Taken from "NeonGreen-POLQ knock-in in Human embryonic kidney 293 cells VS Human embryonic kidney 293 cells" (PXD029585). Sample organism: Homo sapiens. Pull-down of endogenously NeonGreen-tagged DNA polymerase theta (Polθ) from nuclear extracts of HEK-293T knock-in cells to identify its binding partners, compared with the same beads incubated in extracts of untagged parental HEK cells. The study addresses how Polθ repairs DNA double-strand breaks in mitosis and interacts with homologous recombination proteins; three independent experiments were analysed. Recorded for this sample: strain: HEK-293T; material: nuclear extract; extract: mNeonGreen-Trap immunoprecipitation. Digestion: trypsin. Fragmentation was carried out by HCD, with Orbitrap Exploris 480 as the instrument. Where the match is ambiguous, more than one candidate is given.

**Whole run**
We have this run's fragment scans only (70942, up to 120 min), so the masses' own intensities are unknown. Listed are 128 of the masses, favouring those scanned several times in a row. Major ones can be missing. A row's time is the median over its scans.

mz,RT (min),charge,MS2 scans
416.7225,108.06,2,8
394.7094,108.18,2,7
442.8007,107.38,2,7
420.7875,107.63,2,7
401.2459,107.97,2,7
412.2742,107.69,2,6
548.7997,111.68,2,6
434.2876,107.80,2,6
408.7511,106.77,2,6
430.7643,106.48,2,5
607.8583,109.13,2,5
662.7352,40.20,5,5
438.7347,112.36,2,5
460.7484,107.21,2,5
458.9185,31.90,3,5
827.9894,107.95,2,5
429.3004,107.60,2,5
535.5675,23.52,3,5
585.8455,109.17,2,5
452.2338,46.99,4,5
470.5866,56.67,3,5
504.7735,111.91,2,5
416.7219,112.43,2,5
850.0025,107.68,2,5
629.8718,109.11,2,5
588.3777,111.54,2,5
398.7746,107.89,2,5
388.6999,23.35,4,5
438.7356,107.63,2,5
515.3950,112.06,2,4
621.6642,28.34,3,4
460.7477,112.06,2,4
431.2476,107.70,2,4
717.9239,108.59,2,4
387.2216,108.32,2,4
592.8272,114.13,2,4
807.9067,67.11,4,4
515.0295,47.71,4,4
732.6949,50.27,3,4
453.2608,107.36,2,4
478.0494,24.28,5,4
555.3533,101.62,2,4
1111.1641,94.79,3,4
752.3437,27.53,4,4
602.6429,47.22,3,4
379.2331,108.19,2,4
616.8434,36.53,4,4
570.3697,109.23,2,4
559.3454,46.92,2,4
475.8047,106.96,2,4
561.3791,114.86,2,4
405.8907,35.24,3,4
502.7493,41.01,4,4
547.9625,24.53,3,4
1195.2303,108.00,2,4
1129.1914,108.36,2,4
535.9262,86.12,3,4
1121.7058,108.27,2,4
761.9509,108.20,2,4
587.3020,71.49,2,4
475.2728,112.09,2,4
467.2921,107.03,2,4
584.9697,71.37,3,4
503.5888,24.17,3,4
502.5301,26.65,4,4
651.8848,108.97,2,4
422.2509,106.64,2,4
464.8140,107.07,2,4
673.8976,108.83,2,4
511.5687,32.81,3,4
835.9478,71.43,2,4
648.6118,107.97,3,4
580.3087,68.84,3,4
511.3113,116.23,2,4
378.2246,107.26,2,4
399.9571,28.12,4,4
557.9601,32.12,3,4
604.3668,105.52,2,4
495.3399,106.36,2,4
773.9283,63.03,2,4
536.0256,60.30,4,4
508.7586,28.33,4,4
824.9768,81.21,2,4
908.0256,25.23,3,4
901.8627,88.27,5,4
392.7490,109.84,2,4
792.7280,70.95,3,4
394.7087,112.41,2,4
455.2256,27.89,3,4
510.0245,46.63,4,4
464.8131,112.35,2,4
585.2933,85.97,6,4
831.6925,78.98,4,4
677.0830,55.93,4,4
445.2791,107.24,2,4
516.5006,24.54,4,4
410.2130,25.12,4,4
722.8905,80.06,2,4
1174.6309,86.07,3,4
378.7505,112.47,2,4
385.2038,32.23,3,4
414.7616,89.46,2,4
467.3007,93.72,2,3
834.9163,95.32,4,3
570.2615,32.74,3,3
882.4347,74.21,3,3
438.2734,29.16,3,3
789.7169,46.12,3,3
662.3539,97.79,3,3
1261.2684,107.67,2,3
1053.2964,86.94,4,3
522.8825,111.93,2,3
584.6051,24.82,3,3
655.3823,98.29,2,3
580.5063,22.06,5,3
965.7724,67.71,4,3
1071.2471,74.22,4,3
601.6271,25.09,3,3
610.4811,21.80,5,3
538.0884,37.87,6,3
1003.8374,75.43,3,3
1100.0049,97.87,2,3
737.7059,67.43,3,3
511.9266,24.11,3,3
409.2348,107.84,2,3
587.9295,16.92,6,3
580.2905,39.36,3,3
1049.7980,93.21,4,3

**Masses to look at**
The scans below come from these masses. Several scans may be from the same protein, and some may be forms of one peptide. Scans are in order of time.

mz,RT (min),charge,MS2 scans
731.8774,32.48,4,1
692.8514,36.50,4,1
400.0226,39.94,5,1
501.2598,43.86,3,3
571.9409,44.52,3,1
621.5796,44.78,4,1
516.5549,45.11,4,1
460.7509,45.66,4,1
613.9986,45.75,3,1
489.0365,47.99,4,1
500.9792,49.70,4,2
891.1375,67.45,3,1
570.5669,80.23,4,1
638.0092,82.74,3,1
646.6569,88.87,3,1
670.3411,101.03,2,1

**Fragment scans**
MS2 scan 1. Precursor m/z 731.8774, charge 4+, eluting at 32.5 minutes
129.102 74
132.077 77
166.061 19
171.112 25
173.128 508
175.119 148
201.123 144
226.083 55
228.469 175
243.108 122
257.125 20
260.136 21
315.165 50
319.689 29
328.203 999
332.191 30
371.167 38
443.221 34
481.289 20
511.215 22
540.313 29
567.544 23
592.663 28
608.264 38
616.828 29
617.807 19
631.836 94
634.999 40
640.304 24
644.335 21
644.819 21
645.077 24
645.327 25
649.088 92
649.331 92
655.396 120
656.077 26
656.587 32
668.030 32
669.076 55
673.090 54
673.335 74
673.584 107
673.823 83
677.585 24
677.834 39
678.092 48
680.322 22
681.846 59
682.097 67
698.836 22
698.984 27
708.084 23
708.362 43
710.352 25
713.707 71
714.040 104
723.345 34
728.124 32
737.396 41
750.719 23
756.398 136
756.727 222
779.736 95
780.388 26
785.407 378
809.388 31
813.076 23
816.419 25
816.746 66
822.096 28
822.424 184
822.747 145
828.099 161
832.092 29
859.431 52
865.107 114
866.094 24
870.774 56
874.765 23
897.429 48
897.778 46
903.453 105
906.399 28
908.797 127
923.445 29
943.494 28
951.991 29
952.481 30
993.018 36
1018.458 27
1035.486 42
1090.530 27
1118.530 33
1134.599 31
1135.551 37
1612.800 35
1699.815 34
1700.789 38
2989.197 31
Annotation: 175.119 (y1) | 655.396 (y5) | 328.203 (y5++) | 631.836 (y11++) | 951.991 (y16++) | 634.999 (y16+++) | 668.030 (y17+++) | 713.707 (y18+++) | 737.396 (y19+++) | 756.398 (y20+++) | 785.407 (y21+++) | 828.099 (y22+++) | 870.774 (y23+++) | 908.797 (y24+++) | 681.846 (y24++++) | 201.123 (b2) | 315.165 (b3) | 443.221 (b4) | 923.445 (b9) | 1135.551 (b21++) | 319.689 (y5-NH3++) | 822.424 (y14-NH3++) | 943.494 (y16-NH3++) | 993.018 (y17-NH3++) | 640.304 (b6-H2O) | 906.399 (b9-NH3) | 173.128 (a2) | 243.108 (int. NQ) | 257.125 (int. QQ) | 371.167 (int. NQQ) | 481.289 (int. PNLR) | 511.215 (int. PPNSD) | 608.264 (int. PPPNSD) | 682.097 (y24++++ 13C) | 714.040 (y18+++ 13C) | 756.727 (y20+++ 13C)
Candidate: SINQQSGAHVELQRNPPPNSDPNLRR
Confidence: 0.90
From: Far upstream element-binding protein 3 (FUBP3, Q96I24)

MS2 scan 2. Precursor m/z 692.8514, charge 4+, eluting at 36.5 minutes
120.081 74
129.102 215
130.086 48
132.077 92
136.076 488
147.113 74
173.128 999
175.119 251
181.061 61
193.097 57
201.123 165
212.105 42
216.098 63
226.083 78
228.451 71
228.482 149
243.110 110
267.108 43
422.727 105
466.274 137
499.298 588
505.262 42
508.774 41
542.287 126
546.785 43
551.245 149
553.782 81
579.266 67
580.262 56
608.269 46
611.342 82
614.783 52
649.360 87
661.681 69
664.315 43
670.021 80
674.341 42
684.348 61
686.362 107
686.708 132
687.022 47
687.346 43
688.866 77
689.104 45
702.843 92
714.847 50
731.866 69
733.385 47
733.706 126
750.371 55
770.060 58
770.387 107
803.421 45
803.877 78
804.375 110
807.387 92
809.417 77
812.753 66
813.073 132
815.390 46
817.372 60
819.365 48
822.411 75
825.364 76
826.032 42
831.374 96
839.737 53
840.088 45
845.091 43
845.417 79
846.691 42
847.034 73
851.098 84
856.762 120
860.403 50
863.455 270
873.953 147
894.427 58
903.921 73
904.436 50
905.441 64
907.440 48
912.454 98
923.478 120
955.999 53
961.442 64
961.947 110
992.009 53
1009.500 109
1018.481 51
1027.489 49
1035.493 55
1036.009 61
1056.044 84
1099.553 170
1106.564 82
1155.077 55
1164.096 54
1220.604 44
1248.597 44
Compared with scan 1, this peptide measures about 156.10 Da lighter. The peaks in common include that scan's b2 and y1. Moved by the same mass, divided by the ion's charge: that scan's y5 to 499.298 (y4 here), y11++ to 553.782 (y10++ here), y16++ to 873.953 (y15++ here), y18+++ to 661.681 (y17+++ here), y21+++ to 733.385 (y20+++ here).
Annotation: 175.119 (y1) | 499.298 (y4) | 815.390 (y7) | 912.454 (y8) | 1009.500 (y9) | 505.262 (y9++) | 1106.564 (y10) | 553.782 (y10++) | 1220.604 (y11) | 688.866 (y12++) | 809.417 (y14++) | 873.953 (y15++) | 923.478 (y16++) | 992.009 (y17++) | 661.681 (y17+++) | 1056.044 (y19++) | 1099.553 (y20++) | 733.385 (y20+++) | 856.762 (y23+++) | 201.123 (b2) | 894.427 (y8-H2O) | 1155.077 (y21-NH3++) | 173.128 (a2) | 216.098 (int. SGA) | 608.269 (int. PPPNSD)
Candidate: SINQQSGAHVELQRNPPPNSDPNLR
Confidence: 0.99
From: Far upstream element-binding protein 3 (FUBP3, Q96I24)

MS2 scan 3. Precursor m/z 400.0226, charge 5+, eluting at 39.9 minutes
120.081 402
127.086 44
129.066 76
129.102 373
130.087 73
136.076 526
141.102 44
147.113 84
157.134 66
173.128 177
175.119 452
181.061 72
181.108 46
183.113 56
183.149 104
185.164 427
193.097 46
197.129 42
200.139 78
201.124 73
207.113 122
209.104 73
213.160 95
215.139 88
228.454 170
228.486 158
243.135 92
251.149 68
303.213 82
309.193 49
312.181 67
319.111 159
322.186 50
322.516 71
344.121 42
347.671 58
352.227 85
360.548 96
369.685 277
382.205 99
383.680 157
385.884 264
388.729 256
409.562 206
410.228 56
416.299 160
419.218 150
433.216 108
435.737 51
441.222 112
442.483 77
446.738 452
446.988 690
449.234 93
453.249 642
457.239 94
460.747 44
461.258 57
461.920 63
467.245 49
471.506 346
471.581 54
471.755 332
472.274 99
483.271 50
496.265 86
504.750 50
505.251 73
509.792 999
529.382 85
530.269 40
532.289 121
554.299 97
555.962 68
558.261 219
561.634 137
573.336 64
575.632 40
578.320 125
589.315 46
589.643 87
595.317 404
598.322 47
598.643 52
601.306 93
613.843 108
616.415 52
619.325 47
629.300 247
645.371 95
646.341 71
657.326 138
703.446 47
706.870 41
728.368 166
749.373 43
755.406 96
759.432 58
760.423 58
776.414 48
Annotation: 175.119 (y1) | 388.729 (y6++) | 453.249 (y7++) | 509.792 (y8++) | 578.320 (y9++) | 385.884 (y9+++) | 613.843 (y10++) | 409.562 (y10+++) | 706.870 (y12++) | 471.581 (y12+++) | 561.634 (y14+++) | 595.317 (y15+++) | 213.160 (b2) | 555.962 (b15+++) | 461.258 (y3-NH3) | 532.289 (y4-NH3) | 646.341 (y5-NH3) | 759.432 (y6-NH3) | 776.414 (y13-NH3++) | 312.181 (b6-H2O++) | 185.164 (a2) | 322.186 (int. AHL) | 120.081 (Imm-F)
Candidate: LVTNRGEAHLELNAFRR
Confidence: 0.99
From: Probable phospholipid-transporting ATPase IIA (ATP9A, O75110)
Apparently also in the isolation window: ENYDRGYSSLLKR, charge 4, m/z 400.96; its peaks: 303.213 (y2) | 416.299 (y3) | 529.382 (y4) | 616.415 (y5) | 703.446 (y6)

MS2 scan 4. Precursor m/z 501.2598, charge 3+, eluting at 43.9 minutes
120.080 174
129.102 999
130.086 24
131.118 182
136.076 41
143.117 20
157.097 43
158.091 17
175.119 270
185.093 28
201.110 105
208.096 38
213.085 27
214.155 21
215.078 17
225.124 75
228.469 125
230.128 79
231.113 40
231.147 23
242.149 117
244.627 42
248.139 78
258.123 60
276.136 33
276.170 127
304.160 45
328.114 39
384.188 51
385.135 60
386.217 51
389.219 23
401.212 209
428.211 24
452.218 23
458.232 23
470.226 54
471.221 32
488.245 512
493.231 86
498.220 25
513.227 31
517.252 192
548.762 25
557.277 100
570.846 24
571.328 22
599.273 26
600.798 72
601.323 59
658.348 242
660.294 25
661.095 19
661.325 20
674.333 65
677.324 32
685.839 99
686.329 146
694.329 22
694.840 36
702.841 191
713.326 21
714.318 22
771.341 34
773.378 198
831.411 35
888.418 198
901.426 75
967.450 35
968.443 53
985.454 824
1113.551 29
Annotation: 175.119 (y1) | 304.160 (y2) | 401.212 (y3) | 201.110 (y3++) | 488.245 (y4) | 244.627 (y4++) | 601.323 (y5) | 658.348 (y6) | 773.378 (y7) | 985.454 (y9) | 493.231 (y9++) | 1113.551 (y10) | 557.277 (y10++) | 694.840 (y12++) | 242.149 (b2) | 389.219 (b3) | 158.091 (y1-NH3) | 384.188 (y3-NH3) | 471.221 (y4-NH3) | 967.450 (y9-H2O) | 548.762 (y10-NH3++) | 685.839 (y12-H2O++) | 686.329 (y12-NH3++) | 225.124 (b2-NH3) | 214.155 (a2) | 157.097 (int. SP-CO) | 185.093 (int. SP) | 213.085 (int. PD) | 248.139 (int. QF-CO) | 276.136 (int. QF) | 276.170 (int. FK) | 328.114 (int. PDD) | 385.135 (int. PDDG) | 498.220 (int. PDDGI) | 120.080 (Imm-F)
Candidate: IQFKPDDGISPER
Confidence: 0.99
From: Far upstream element-binding protein 3 (FUBP3, Q96I24)

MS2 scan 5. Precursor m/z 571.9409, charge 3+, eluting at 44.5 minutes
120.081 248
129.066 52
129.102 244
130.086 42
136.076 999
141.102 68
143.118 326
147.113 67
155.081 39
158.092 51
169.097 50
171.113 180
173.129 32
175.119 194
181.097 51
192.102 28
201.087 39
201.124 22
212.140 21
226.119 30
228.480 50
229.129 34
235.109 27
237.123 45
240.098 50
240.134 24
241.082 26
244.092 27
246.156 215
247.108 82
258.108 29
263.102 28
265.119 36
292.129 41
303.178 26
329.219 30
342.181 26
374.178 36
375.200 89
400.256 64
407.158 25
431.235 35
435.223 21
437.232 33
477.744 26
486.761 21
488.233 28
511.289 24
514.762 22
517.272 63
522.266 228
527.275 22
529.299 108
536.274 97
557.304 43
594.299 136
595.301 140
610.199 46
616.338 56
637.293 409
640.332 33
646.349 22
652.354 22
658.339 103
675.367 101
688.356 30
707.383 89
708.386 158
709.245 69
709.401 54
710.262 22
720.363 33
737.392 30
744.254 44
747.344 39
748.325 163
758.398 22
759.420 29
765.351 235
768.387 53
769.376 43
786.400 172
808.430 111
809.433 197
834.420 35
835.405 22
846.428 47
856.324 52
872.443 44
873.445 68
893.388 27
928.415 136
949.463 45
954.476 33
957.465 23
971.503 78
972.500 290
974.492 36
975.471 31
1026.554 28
Annotation: 175.119 (y1) | 246.156 (y2) | 375.200 (y3) | 522.266 (y4) | 637.293 (y5) | 765.351 (y6) | 928.415 (y7) | 329.219 (b3) | 400.256 (b4) | 529.299 (b5) | 658.339 (b6) | 786.400 (b7) | 949.463 (b8) | 158.092 (y1-NH3) | 229.129 (y2-NH3) | 747.344 (y6-H2O) | 748.325 (y6-NH3) | 374.178 (y6-H2O++) | 511.289 (b5-H2O) | 640.332 (b6-H2O) | 768.387 (b7-H2O) | 769.376 (b7-NH3) | 173.129 (int. SL-CO) | 201.087 (int. AE) | 201.124 (int. SL) | 235.109 (int. DF-CO) | 240.098 (int. EQ-H2O) | 244.092 (int. QD) | 258.108 (int. EQ) | 263.102 (int. DF) | 292.129 (int. QY) | 407.158 (int. YQD) | 120.081 (Imm-F) | 136.076 (Imm-Y)
Candidate: KSLAEEQYQDFEAR
Confidence: 0.99
From: Probable phospholipid-transporting ATPase IIA (ATP9A, O75110)
Apparently also in the isolation window: AVYTLYQQR, charge 2, m/z 571.30; its peaks: 171.113 (b2) | 303.178 (y2) | 431.235 (y3) | 435.223 (b4) | 594.299 (y4) | 707.383 (y5) | 808.430 (y6)

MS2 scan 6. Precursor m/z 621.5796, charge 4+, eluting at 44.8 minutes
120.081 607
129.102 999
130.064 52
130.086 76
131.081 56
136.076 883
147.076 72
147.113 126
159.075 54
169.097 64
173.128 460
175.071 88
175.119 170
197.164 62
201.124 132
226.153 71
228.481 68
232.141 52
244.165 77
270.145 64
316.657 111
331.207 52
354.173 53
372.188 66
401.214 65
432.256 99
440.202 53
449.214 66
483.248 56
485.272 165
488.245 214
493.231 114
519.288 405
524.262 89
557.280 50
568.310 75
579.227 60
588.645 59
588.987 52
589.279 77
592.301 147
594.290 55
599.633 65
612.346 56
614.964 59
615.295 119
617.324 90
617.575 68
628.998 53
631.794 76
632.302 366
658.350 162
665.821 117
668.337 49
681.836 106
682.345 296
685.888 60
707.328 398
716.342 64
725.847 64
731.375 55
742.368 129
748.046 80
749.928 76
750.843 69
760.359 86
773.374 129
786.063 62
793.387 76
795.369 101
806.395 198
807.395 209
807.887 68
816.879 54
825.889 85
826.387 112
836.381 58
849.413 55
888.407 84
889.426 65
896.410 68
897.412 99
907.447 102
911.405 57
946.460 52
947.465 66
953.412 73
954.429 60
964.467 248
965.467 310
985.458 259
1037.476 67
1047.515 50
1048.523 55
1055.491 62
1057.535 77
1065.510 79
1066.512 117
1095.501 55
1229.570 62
Compared with scan 4, the neutral mass is about 981.53 Da heavier. Recurring here: scan 4's y1, y3, y4, y6, y7, y9, y9++ and y10++.
Annotation: 175.119 (y1) | 401.214 (y3) | 488.245 (y4) | 658.350 (y6) | 773.374 (y7) | 888.407 (y8) | 985.458 (y9) | 493.231 (y9++) | 557.280 (y10++) | 628.998 (y17+++) | 1057.535 (y19++) | 748.046 (y20+++) | 612.346 (b11++) | 685.888 (b12++) | 749.928 (b13++) | 1048.523 (y19-H2O++) | 617.324 (parent-NH3++++) | 120.081 (Imm-F) | 617.575 (parent-NH3++++ 13C)
Candidate: KIQNDAGVRIQFKPDDGISPER
Confidence: 0.99
From: Far upstream element-binding protein 3 (FUBP3, Q96I24)
Apparently also in the isolation window: KGADIM[Oxidation]YTGTVDCWRK, charge 3, m/z 620.63; its peaks: 147.113 (y1) | 372.188 (b4) | 485.272 (b5) | 592.301 (y4) | 632.302 (b6) | 707.328 (y5) | 795.369 (b7) | 806.395 (y6) | 907.447 (y7) | 964.467 (y8) | 1065.510 (y9)

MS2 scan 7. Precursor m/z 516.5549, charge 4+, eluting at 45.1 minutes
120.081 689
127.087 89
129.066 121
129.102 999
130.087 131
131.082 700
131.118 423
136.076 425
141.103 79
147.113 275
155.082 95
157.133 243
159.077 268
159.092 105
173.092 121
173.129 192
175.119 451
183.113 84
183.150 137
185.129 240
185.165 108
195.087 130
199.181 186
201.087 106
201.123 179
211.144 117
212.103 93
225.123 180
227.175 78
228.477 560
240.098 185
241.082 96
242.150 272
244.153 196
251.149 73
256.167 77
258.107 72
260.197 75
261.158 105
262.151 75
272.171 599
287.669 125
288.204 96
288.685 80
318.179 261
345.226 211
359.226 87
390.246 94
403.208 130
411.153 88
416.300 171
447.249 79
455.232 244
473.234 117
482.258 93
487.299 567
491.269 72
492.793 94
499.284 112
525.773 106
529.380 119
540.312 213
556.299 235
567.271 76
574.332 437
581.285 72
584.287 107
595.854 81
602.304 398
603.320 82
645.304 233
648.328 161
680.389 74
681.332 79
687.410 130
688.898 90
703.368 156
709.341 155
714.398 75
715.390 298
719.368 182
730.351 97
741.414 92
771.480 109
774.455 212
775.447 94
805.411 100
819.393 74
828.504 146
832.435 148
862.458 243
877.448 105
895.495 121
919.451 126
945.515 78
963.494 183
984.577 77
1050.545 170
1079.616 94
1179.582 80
Annotation: 175.119 (y1) | 390.246 (y3) | 487.299 (y4) | 244.153 (y4++) | 574.332 (y5) | 287.669 (y5++) | 687.410 (y6) | 774.455 (y7) | 984.577 (y9) | 492.793 (y9++) | 185.129 (b2) | 256.167 (b3) | 1079.616 (b10) | 540.312 (b10++) | 688.898 (b13++) | 482.258 (b9-NH3++) | 680.389 (b13-NH3++) | 157.133 (a2)
Candidate: LAALKRPDDVPLSLSPSKR
Confidence: 0.99
From: Leucine-rich repeat and WD repeat-containing protein 1 (LRWD1, Q9UFC0)
Apparently also in the isolation window: LQQESTFLFHGNK, charge 3, m/z 516.93; its peaks: 147.113 (y1) | 242.150 (b2) | 261.158 (y2) | 318.179 (y3) | 455.232 (y4) | 602.304 (y5) | 715.390 (y6) | 862.458 (y7) | 1179.582 (y10)

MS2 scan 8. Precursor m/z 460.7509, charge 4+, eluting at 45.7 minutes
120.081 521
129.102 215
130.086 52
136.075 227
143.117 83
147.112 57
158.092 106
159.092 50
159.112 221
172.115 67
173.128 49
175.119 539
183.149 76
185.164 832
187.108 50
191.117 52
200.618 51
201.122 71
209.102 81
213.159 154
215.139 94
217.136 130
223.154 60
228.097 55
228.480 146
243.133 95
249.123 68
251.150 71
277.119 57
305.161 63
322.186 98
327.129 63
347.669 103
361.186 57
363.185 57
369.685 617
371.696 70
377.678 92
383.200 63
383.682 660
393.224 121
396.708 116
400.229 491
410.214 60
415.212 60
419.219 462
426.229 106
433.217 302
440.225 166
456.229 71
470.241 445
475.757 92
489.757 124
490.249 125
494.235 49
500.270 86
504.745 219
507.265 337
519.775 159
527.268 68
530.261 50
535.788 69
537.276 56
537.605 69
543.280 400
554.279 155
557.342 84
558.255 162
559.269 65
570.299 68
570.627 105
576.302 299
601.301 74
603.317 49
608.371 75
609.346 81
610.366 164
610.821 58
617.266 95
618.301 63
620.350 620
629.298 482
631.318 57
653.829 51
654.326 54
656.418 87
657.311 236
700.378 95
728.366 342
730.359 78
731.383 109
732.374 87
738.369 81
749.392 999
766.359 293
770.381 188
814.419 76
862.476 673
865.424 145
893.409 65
Against scan 3, this peptide measures about 156.10 Da lighter. Shared peaks include scan 3's b2 and y1. Shifted by that mass, divided by the ion's charge: that scan's y9++ to 500.270 (y8++ here), y10++ to 535.788 (y9++ here), y15+++ to 543.280 (y14+++ here).
Annotation: 175.119 (y1) | 322.186 (y2) | 393.224 (y3) | 507.265 (y4) | 620.350 (y5) | 749.392 (y6) | 862.476 (y7) | 500.270 (y8++) | 535.788 (y9++) | 814.419 (y14++) | 543.280 (y14+++) | 576.302 (y15+++) | 213.159 (b2) | 489.757 (b9++) | 610.821 (b11++) | 158.092 (y1-NH3) | 305.161 (y2-NH3) | 603.317 (y5-NH3) | 731.383 (y6-H2O) | 185.164 (a2) | 120.081 (Imm-F)
Candidate: LVTNRGEAHLELNAFR
Confidence: 0.99
From: Probable phospholipid-transporting ATPase IIA (ATP9A, O75110)

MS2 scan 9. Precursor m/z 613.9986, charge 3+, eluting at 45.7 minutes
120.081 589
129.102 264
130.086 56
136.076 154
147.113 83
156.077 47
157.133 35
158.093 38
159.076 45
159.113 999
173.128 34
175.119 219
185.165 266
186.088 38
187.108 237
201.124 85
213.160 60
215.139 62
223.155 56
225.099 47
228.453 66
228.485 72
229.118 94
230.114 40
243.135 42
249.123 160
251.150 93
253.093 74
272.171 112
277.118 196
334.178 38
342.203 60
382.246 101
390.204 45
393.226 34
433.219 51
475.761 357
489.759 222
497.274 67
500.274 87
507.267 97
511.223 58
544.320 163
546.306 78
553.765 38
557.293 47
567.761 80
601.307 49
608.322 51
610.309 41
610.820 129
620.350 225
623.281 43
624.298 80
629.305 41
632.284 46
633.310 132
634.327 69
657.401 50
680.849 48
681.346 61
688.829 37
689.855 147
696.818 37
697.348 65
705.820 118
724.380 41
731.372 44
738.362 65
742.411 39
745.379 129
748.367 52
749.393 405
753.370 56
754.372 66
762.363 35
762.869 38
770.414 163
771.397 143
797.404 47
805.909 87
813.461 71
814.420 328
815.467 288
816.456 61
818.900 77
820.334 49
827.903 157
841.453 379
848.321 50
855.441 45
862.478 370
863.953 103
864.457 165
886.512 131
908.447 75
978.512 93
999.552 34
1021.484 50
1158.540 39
Same neutral mass as scan 8, in a different charge state and at about the same time. Shared peaks include scan 8's y1, y3, y4, y5, y6, y7, y8++ and y14++.
Annotation: 175.119 (y1) | 393.226 (y3) | 507.267 (y4) | 620.350 (y5) | 749.393 (y6) | 862.478 (y7) | 500.274 (y8++) | 814.420 (y14++) | 863.953 (y15++) | 213.160 (b2) | 770.414 (b7) | 841.453 (b8) | 978.512 (b9) | 489.759 (b9++) | 546.306 (b10++) | 610.820 (b11++) | 724.380 (b13++) | 158.093 (y1-NH3) | 805.909 (y14-NH3++) | 855.441 (y15-NH3++) | 185.165 (a2) | 813.461 (a8) | 608.322 (parent-NH3+++) | 120.081 (Imm-F) | 864.457 (y15++ 13C)
Candidate: LVTNRGEAHLELNAFR
Confidence: 0.99
From: Probable phospholipid-transporting ATPase IIA (ATP9A, O75110)

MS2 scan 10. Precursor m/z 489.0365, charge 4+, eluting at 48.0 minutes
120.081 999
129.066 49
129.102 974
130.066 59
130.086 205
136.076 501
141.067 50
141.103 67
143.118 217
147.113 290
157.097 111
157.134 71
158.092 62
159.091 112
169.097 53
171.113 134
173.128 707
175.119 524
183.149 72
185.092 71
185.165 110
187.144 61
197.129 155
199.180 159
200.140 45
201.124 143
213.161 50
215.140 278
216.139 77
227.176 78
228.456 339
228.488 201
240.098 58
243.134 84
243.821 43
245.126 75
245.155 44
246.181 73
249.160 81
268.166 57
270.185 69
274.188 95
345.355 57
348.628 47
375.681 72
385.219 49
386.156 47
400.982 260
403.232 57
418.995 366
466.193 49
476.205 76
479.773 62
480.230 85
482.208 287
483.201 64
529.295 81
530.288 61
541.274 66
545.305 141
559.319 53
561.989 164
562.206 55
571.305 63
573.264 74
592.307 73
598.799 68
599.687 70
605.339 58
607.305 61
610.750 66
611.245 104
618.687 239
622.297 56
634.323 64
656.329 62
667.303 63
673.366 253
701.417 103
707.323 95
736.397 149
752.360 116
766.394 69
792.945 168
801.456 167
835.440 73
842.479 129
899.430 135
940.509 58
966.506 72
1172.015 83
Annotation: 175.119 (y1) | 545.305 (y4) | 673.366 (y5) | 801.456 (y6) | 736.397 (y13++) | 792.945 (y14++) | 842.479 (y15++) | 561.989 (y15+++) | 599.687 (y16+++) | 618.687 (y17+++) | 157.097 (b2) | 270.185 (b3) | 158.092 (y1-NH3) | 656.329 (y5-NH3) | 129.102 (a2)
Candidate: VGLVIGRGGETIKQLQER
Confidence: 0.99
From: Far upstream element-binding protein 3 (FUBP3, Q96I24)

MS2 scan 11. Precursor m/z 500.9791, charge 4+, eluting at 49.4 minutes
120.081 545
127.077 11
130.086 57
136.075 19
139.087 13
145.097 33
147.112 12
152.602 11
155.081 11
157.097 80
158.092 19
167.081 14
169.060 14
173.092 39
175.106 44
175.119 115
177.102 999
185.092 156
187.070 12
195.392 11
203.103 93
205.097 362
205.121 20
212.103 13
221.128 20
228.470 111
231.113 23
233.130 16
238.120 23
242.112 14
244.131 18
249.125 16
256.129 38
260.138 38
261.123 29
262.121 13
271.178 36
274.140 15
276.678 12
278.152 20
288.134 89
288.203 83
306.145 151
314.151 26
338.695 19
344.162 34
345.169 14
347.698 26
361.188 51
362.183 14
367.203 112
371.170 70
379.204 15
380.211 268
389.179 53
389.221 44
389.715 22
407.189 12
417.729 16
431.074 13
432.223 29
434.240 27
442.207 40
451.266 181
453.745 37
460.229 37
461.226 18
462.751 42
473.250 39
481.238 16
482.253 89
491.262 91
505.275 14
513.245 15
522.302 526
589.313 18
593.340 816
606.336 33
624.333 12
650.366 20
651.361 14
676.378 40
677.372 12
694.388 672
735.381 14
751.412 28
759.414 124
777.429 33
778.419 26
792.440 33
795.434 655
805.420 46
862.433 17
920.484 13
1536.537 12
Annotation: nothing assigned
Candidate: no reliable match
A peptide near this m/z would explain some peaks: GFTTAAYLR, charge 2, m/z 500.27; its peaks: 175.119 (y1) | 205.097 (b2) | 288.203 (y2) | 306.145 (b3) | 407.189 (b4) | 451.266 (y3) | 522.302 (y4) | 593.340 (y5) | 694.388 (y6) | 795.434 (y7)

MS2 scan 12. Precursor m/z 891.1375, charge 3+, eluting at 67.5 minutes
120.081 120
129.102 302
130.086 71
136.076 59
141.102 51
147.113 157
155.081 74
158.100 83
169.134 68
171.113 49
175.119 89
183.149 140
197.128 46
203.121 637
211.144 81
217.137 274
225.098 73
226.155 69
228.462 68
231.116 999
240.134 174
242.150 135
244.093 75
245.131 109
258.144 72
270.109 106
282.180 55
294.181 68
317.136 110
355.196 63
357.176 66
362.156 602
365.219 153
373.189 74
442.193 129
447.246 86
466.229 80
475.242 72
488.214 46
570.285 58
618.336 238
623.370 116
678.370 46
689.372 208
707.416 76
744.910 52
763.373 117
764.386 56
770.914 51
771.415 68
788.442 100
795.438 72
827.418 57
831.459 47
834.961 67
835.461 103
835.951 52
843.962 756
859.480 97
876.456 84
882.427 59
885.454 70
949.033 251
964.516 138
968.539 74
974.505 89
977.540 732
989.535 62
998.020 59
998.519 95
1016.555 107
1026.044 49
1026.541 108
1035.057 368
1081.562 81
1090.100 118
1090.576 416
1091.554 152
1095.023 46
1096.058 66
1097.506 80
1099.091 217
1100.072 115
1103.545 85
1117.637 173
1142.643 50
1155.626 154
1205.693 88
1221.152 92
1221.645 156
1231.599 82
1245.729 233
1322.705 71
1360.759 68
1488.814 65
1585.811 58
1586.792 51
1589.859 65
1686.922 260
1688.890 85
Annotation: 147.113 (y1) | 294.181 (y2) | 365.219 (y3) | 1117.637 (y10) | 1245.729 (y11) | 623.370 (y11++) | 1360.759 (y12) | 1488.814 (y14) | 744.910 (y14++) | 1589.859 (y15) | 795.438 (y15++) | 1686.922 (y16) | 843.962 (y16++) | 949.033 (y18++) | 977.540 (y19++) | 1035.057 (y20++) | 1099.091 (y21++) | 1155.626 (y22++) | 1221.152 (y23++) | 231.116 (b2) | 362.156 (b3) | 475.242 (b4) | 129.102 (y1-H2O) | 130.086 (y1-NH3) | 834.961 (y16-H2O++) | 968.539 (y19-H2O++) | 1026.044 (y20-H2O++) | 1026.541 (y20-NH3++) | 1090.576 (y21-NH3++) | 203.121 (a2) | 447.246 (a4) | 885.454 (parent-NH3+++) | 155.081 (int. GP) | 183.149 (int. PL-CO) | 211.144 (int. PL) | 217.137 (int. MI-CO) | 226.155 (int. KP) | 242.150 (int. IQ) | 244.093 (int. QD) | 245.131 (int. MI) | 270.109 (int. DGP) | 357.176 (int. IQD) | 373.189 (int. MIQ) | 442.193 (int. PTGAD) | 488.214 (int. MIQD) | 570.285 (int. PTGADK) | 120.081 (Imm-F) | 835.461 (y16-H2O++ 13C) | 1221.645 (y23++ 13C)
Candidate: MVMIQDGPLPTGADKPLRITGDAFK
Confidence: 0.99
From: Far upstream element-binding protein 3 (FUBP3, Q96I24)

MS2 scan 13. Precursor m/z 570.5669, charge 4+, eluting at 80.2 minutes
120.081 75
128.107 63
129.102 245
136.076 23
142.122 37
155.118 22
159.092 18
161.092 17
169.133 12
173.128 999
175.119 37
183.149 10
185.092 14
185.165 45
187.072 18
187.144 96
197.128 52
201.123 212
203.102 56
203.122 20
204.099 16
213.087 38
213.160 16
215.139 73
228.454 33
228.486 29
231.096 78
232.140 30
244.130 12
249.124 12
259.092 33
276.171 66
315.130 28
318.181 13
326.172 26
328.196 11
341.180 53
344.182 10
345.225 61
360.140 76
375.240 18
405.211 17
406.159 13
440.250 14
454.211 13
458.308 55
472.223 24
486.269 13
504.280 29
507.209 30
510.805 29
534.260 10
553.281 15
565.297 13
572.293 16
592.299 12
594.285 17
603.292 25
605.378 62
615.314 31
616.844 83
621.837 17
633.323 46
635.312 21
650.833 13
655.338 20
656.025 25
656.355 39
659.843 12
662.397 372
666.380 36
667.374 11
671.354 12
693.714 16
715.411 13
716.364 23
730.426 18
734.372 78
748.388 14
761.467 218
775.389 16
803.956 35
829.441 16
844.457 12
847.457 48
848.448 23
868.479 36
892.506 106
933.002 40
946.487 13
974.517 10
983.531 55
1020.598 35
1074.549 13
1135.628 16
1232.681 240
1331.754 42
Annotation: 175.119 (y1) | 232.140 (y2) | 345.225 (y3) | 458.308 (y4) | 605.378 (y5) | 662.397 (y6) | 761.467 (y7) | 892.506 (y8) | 1020.598 (y9) | 510.805 (y9++) | 1135.628 (y10) | 1232.681 (y11) | 616.844 (y11++) | 1331.754 (y12) | 666.380 (y12++) | 730.426 (y13++) | 803.956 (y14++) | 868.479 (y15++) | 933.002 (y16++) | 983.531 (y17++) | 656.025 (y17+++) | 693.714 (y18+++) | 201.123 (b2) | 328.196 (y3-NH3) | 974.517 (y17-H2O++) | 173.128 (a2) | 169.133 (int. VP-CO) | 185.092 (int. PD-CO) | 185.165 (int. VI-CO) | 187.144 (int. IT-CO) | 197.128 (int. VP) | 203.102 (int. TE-CO) | 213.087 (int. PD) | 213.160 (int. VI) | 215.139 (int. IT) | 231.096 (int. TE) | 244.130 (int. DK) | 259.092 (int. EE) | 276.171 (int. FK) | 318.181 (int. GFI) | 326.172 (int. ITE-H2O) | 341.180 (int. PDK) | 344.182 (int. ITE) | 360.140 (int. TEE) | 375.240 (int. FKV) | 405.211 (int. EFK) | 406.159 (int. EEF) | 440.250 (int. KVPD) | 472.223 (int. PDKM) | 504.280 (int. EFKV) | 507.209 (int. TEEF) | 120.081 (Imm-F) | 656.355 (y17+++ 13C)
Candidate: TVITEEFKVPDKMVGFIIGR
Confidence: 0.99
From: Far upstream element-binding protein 3 (FUBP3, Q96I24)

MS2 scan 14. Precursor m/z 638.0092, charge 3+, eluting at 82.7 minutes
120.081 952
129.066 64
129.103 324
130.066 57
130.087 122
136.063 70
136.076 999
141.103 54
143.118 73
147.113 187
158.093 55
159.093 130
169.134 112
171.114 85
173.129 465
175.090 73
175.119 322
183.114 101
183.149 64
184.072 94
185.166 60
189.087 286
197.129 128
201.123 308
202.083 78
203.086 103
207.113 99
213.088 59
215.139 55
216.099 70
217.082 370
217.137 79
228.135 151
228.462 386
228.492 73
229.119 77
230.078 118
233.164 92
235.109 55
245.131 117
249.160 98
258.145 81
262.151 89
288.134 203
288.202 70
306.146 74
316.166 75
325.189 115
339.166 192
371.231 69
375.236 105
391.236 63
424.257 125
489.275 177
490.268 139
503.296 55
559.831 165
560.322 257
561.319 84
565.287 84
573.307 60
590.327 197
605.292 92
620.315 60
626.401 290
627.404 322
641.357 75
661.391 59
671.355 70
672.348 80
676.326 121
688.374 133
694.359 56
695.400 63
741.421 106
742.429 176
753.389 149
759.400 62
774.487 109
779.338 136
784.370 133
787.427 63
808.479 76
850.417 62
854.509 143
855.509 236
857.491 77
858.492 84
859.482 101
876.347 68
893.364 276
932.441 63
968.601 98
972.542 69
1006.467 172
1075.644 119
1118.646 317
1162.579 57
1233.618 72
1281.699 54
Annotation: 147.113 (y1) | 1118.646 (y9) | 559.831 (y9++) | 1281.699 (y10) | 641.357 (y10++) | 217.082 (b2) | 129.103 (y1-H2O) | 130.087 (y1-NH3) | 189.087 (a2) | 136.076 (Imm-Y)
Candidate: SEVAMLYPELYKDLLK
Confidence: 0.90
From: Probable phospholipid-transporting ATPase IIA (ATP9A, O75110)
Apparently also in the isolation window: ISLGLPVGAVINCADNTGAK, charge 3, m/z 638.34; its peaks: 201.123 (b2) | 371.231 (b4) | 605.292 (y6) | 676.326 (y7) | 779.338 (y8) | 1006.467 (y10)

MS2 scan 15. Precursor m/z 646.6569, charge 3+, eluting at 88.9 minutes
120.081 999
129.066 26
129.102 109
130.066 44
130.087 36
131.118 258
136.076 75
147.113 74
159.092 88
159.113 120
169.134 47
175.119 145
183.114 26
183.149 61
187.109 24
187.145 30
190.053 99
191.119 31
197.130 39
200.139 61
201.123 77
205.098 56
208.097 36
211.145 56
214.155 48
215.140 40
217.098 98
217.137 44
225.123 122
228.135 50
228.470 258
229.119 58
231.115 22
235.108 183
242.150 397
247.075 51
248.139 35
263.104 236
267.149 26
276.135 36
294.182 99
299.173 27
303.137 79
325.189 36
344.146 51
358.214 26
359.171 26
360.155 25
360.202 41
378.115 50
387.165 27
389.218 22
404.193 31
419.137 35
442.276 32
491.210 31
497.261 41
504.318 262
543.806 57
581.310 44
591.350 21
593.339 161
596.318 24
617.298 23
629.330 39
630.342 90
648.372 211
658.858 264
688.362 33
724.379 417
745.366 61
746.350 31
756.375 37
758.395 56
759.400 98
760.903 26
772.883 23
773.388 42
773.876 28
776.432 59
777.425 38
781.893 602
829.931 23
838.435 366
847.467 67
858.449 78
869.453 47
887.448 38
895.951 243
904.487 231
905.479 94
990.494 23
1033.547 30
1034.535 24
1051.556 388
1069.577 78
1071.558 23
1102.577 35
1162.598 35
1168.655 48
Annotation: 175.119 (y1) | 360.202 (y3) | 617.298 (y5) | 543.806 (y9++) | 593.339 (y10++) | 658.858 (y11++) | 724.379 (y12++) | 781.893 (y13++) | 838.435 (y14++) | 895.951 (y15++) | 263.104 (b2) | 491.210 (b4) | 756.375 (y6-NH3) | 869.453 (y7-NH3) | 1069.577 (y9-NH3) | 1168.655 (y10-NH3) | 772.883 (y13-H2O++) | 829.931 (y14-NH3++) | 887.448 (y15-NH3++) | 235.108 (a2) | 159.113 (int. VS-CO) | 183.114 (int. SL-H2O) | 187.109 (int. VS) | 201.123 (int. SL) | 229.119 (int. DI) | 231.115 (int. MV) | 247.075 (int. DM) | 344.146 (int. DID) | 378.115 (int. DMM) | 120.081 (Imm-F) | 773.388 (y13-H2O++ 13C)
Candidate: FDIDMMVSLLRQENAR
Confidence: 0.99
From: Mitochondrial assembly of ribosomal large subunit protein 1 (MALSU1, Q96EH3)

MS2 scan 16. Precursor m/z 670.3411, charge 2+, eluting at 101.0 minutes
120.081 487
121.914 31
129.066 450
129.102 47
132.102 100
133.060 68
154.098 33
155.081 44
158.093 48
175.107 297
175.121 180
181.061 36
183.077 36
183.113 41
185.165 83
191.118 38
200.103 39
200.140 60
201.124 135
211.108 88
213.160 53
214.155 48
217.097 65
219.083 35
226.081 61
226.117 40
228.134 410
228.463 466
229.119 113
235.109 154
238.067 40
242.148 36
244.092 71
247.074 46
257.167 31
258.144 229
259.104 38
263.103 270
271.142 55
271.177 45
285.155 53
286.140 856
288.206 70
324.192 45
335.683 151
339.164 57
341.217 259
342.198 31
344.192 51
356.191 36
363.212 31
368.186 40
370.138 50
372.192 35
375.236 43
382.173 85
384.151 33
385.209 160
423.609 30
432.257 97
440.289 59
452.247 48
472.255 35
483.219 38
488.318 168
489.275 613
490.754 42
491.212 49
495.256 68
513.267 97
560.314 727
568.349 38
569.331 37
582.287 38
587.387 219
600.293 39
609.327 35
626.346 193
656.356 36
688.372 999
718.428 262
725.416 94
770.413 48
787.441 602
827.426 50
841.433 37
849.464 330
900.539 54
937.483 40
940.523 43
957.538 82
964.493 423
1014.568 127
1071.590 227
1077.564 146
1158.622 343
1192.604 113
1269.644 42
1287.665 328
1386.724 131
Compared with scan 15, the neutral mass is about 598.28 Da lighter. Shared peaks include scan 15's b2, b4 and y1.
Annotation: 175.121 (y1) | 288.206 (y2) | 488.318 (y4) | 587.387 (y5) | 718.428 (y6) | 849.464 (y7) | 964.493 (y8) | 1192.604 (y10) | 263.103 (b2) | 491.212 (b4) | 158.093 (y1-NH3) | 271.177 (y2-NH3) | 235.109 (a2) | 120.081 (Imm-F)
Candidate: FDIDMMVSLLR
Confidence: 0.99
From: Mitochondrial assembly of ribosomal large subunit protein 1 (MALSU1, Q96EH3)

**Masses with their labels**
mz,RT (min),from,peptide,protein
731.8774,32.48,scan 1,SINQQSGAHVELQRNPPPNSDPNLRR,FUBP3
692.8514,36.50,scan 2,SINQQSGAHVELQRNPPPNSDPNLR,FUBP3
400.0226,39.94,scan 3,LVTNRGEAHLELNAFRR,ATP9A
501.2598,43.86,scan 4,IQFKPDDGISPER,FUBP3
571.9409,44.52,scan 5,KSLAEEQYQDFEAR,ATP9A
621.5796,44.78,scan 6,KIQNDAGVRIQFKPDDGISPER,FUBP3
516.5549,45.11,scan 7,LAALKRPDDVPLSLSPSKR,LRWD1
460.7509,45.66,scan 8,LVTNRGEAHLELNAFR,ATP9A
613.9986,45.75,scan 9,LVTNRGEAHLELNAFR,ATP9A
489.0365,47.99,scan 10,VGLVIGRGGETIKQLQER,FUBP3
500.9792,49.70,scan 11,not assigned,-
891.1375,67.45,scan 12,MVMIQDGPLPTGADKPLRITGDAFK,FUBP3
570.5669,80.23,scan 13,TVITEEFKVPDKMVGFIIGR,FUBP3
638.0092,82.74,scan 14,SEVAMLYPELYKDLLK,ATP9A
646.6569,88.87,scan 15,FDIDMMVSLLRQENAR,MALSU1
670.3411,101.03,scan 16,FDIDMMVSLLR,MALSU1

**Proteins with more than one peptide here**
- Scans 1, 2, 4, 6, 10, 12 and 13: 7 peptides of Far upstream element-binding protein 3 (FUBP3, Q96I24). These scans cover residues 76-95, 174-191, 196-220, 278-299 and 379-404 of its 572 residues.
- Scans 3, 5, 8, 9 and 14: 4 peptides of Probable phospholipid-transporting ATPase IIA (ATP9A, O75110). These scans cover residues 604-617, 705-721 and 900-915 of its 1047 residues.
- Scans 15 and 16: 2 peptides of Mitochondrial assembly of ribosomal large subunit protein 1 (MALSU1, Q96EH3). These scans cover residues 92-107 of its 234 residues.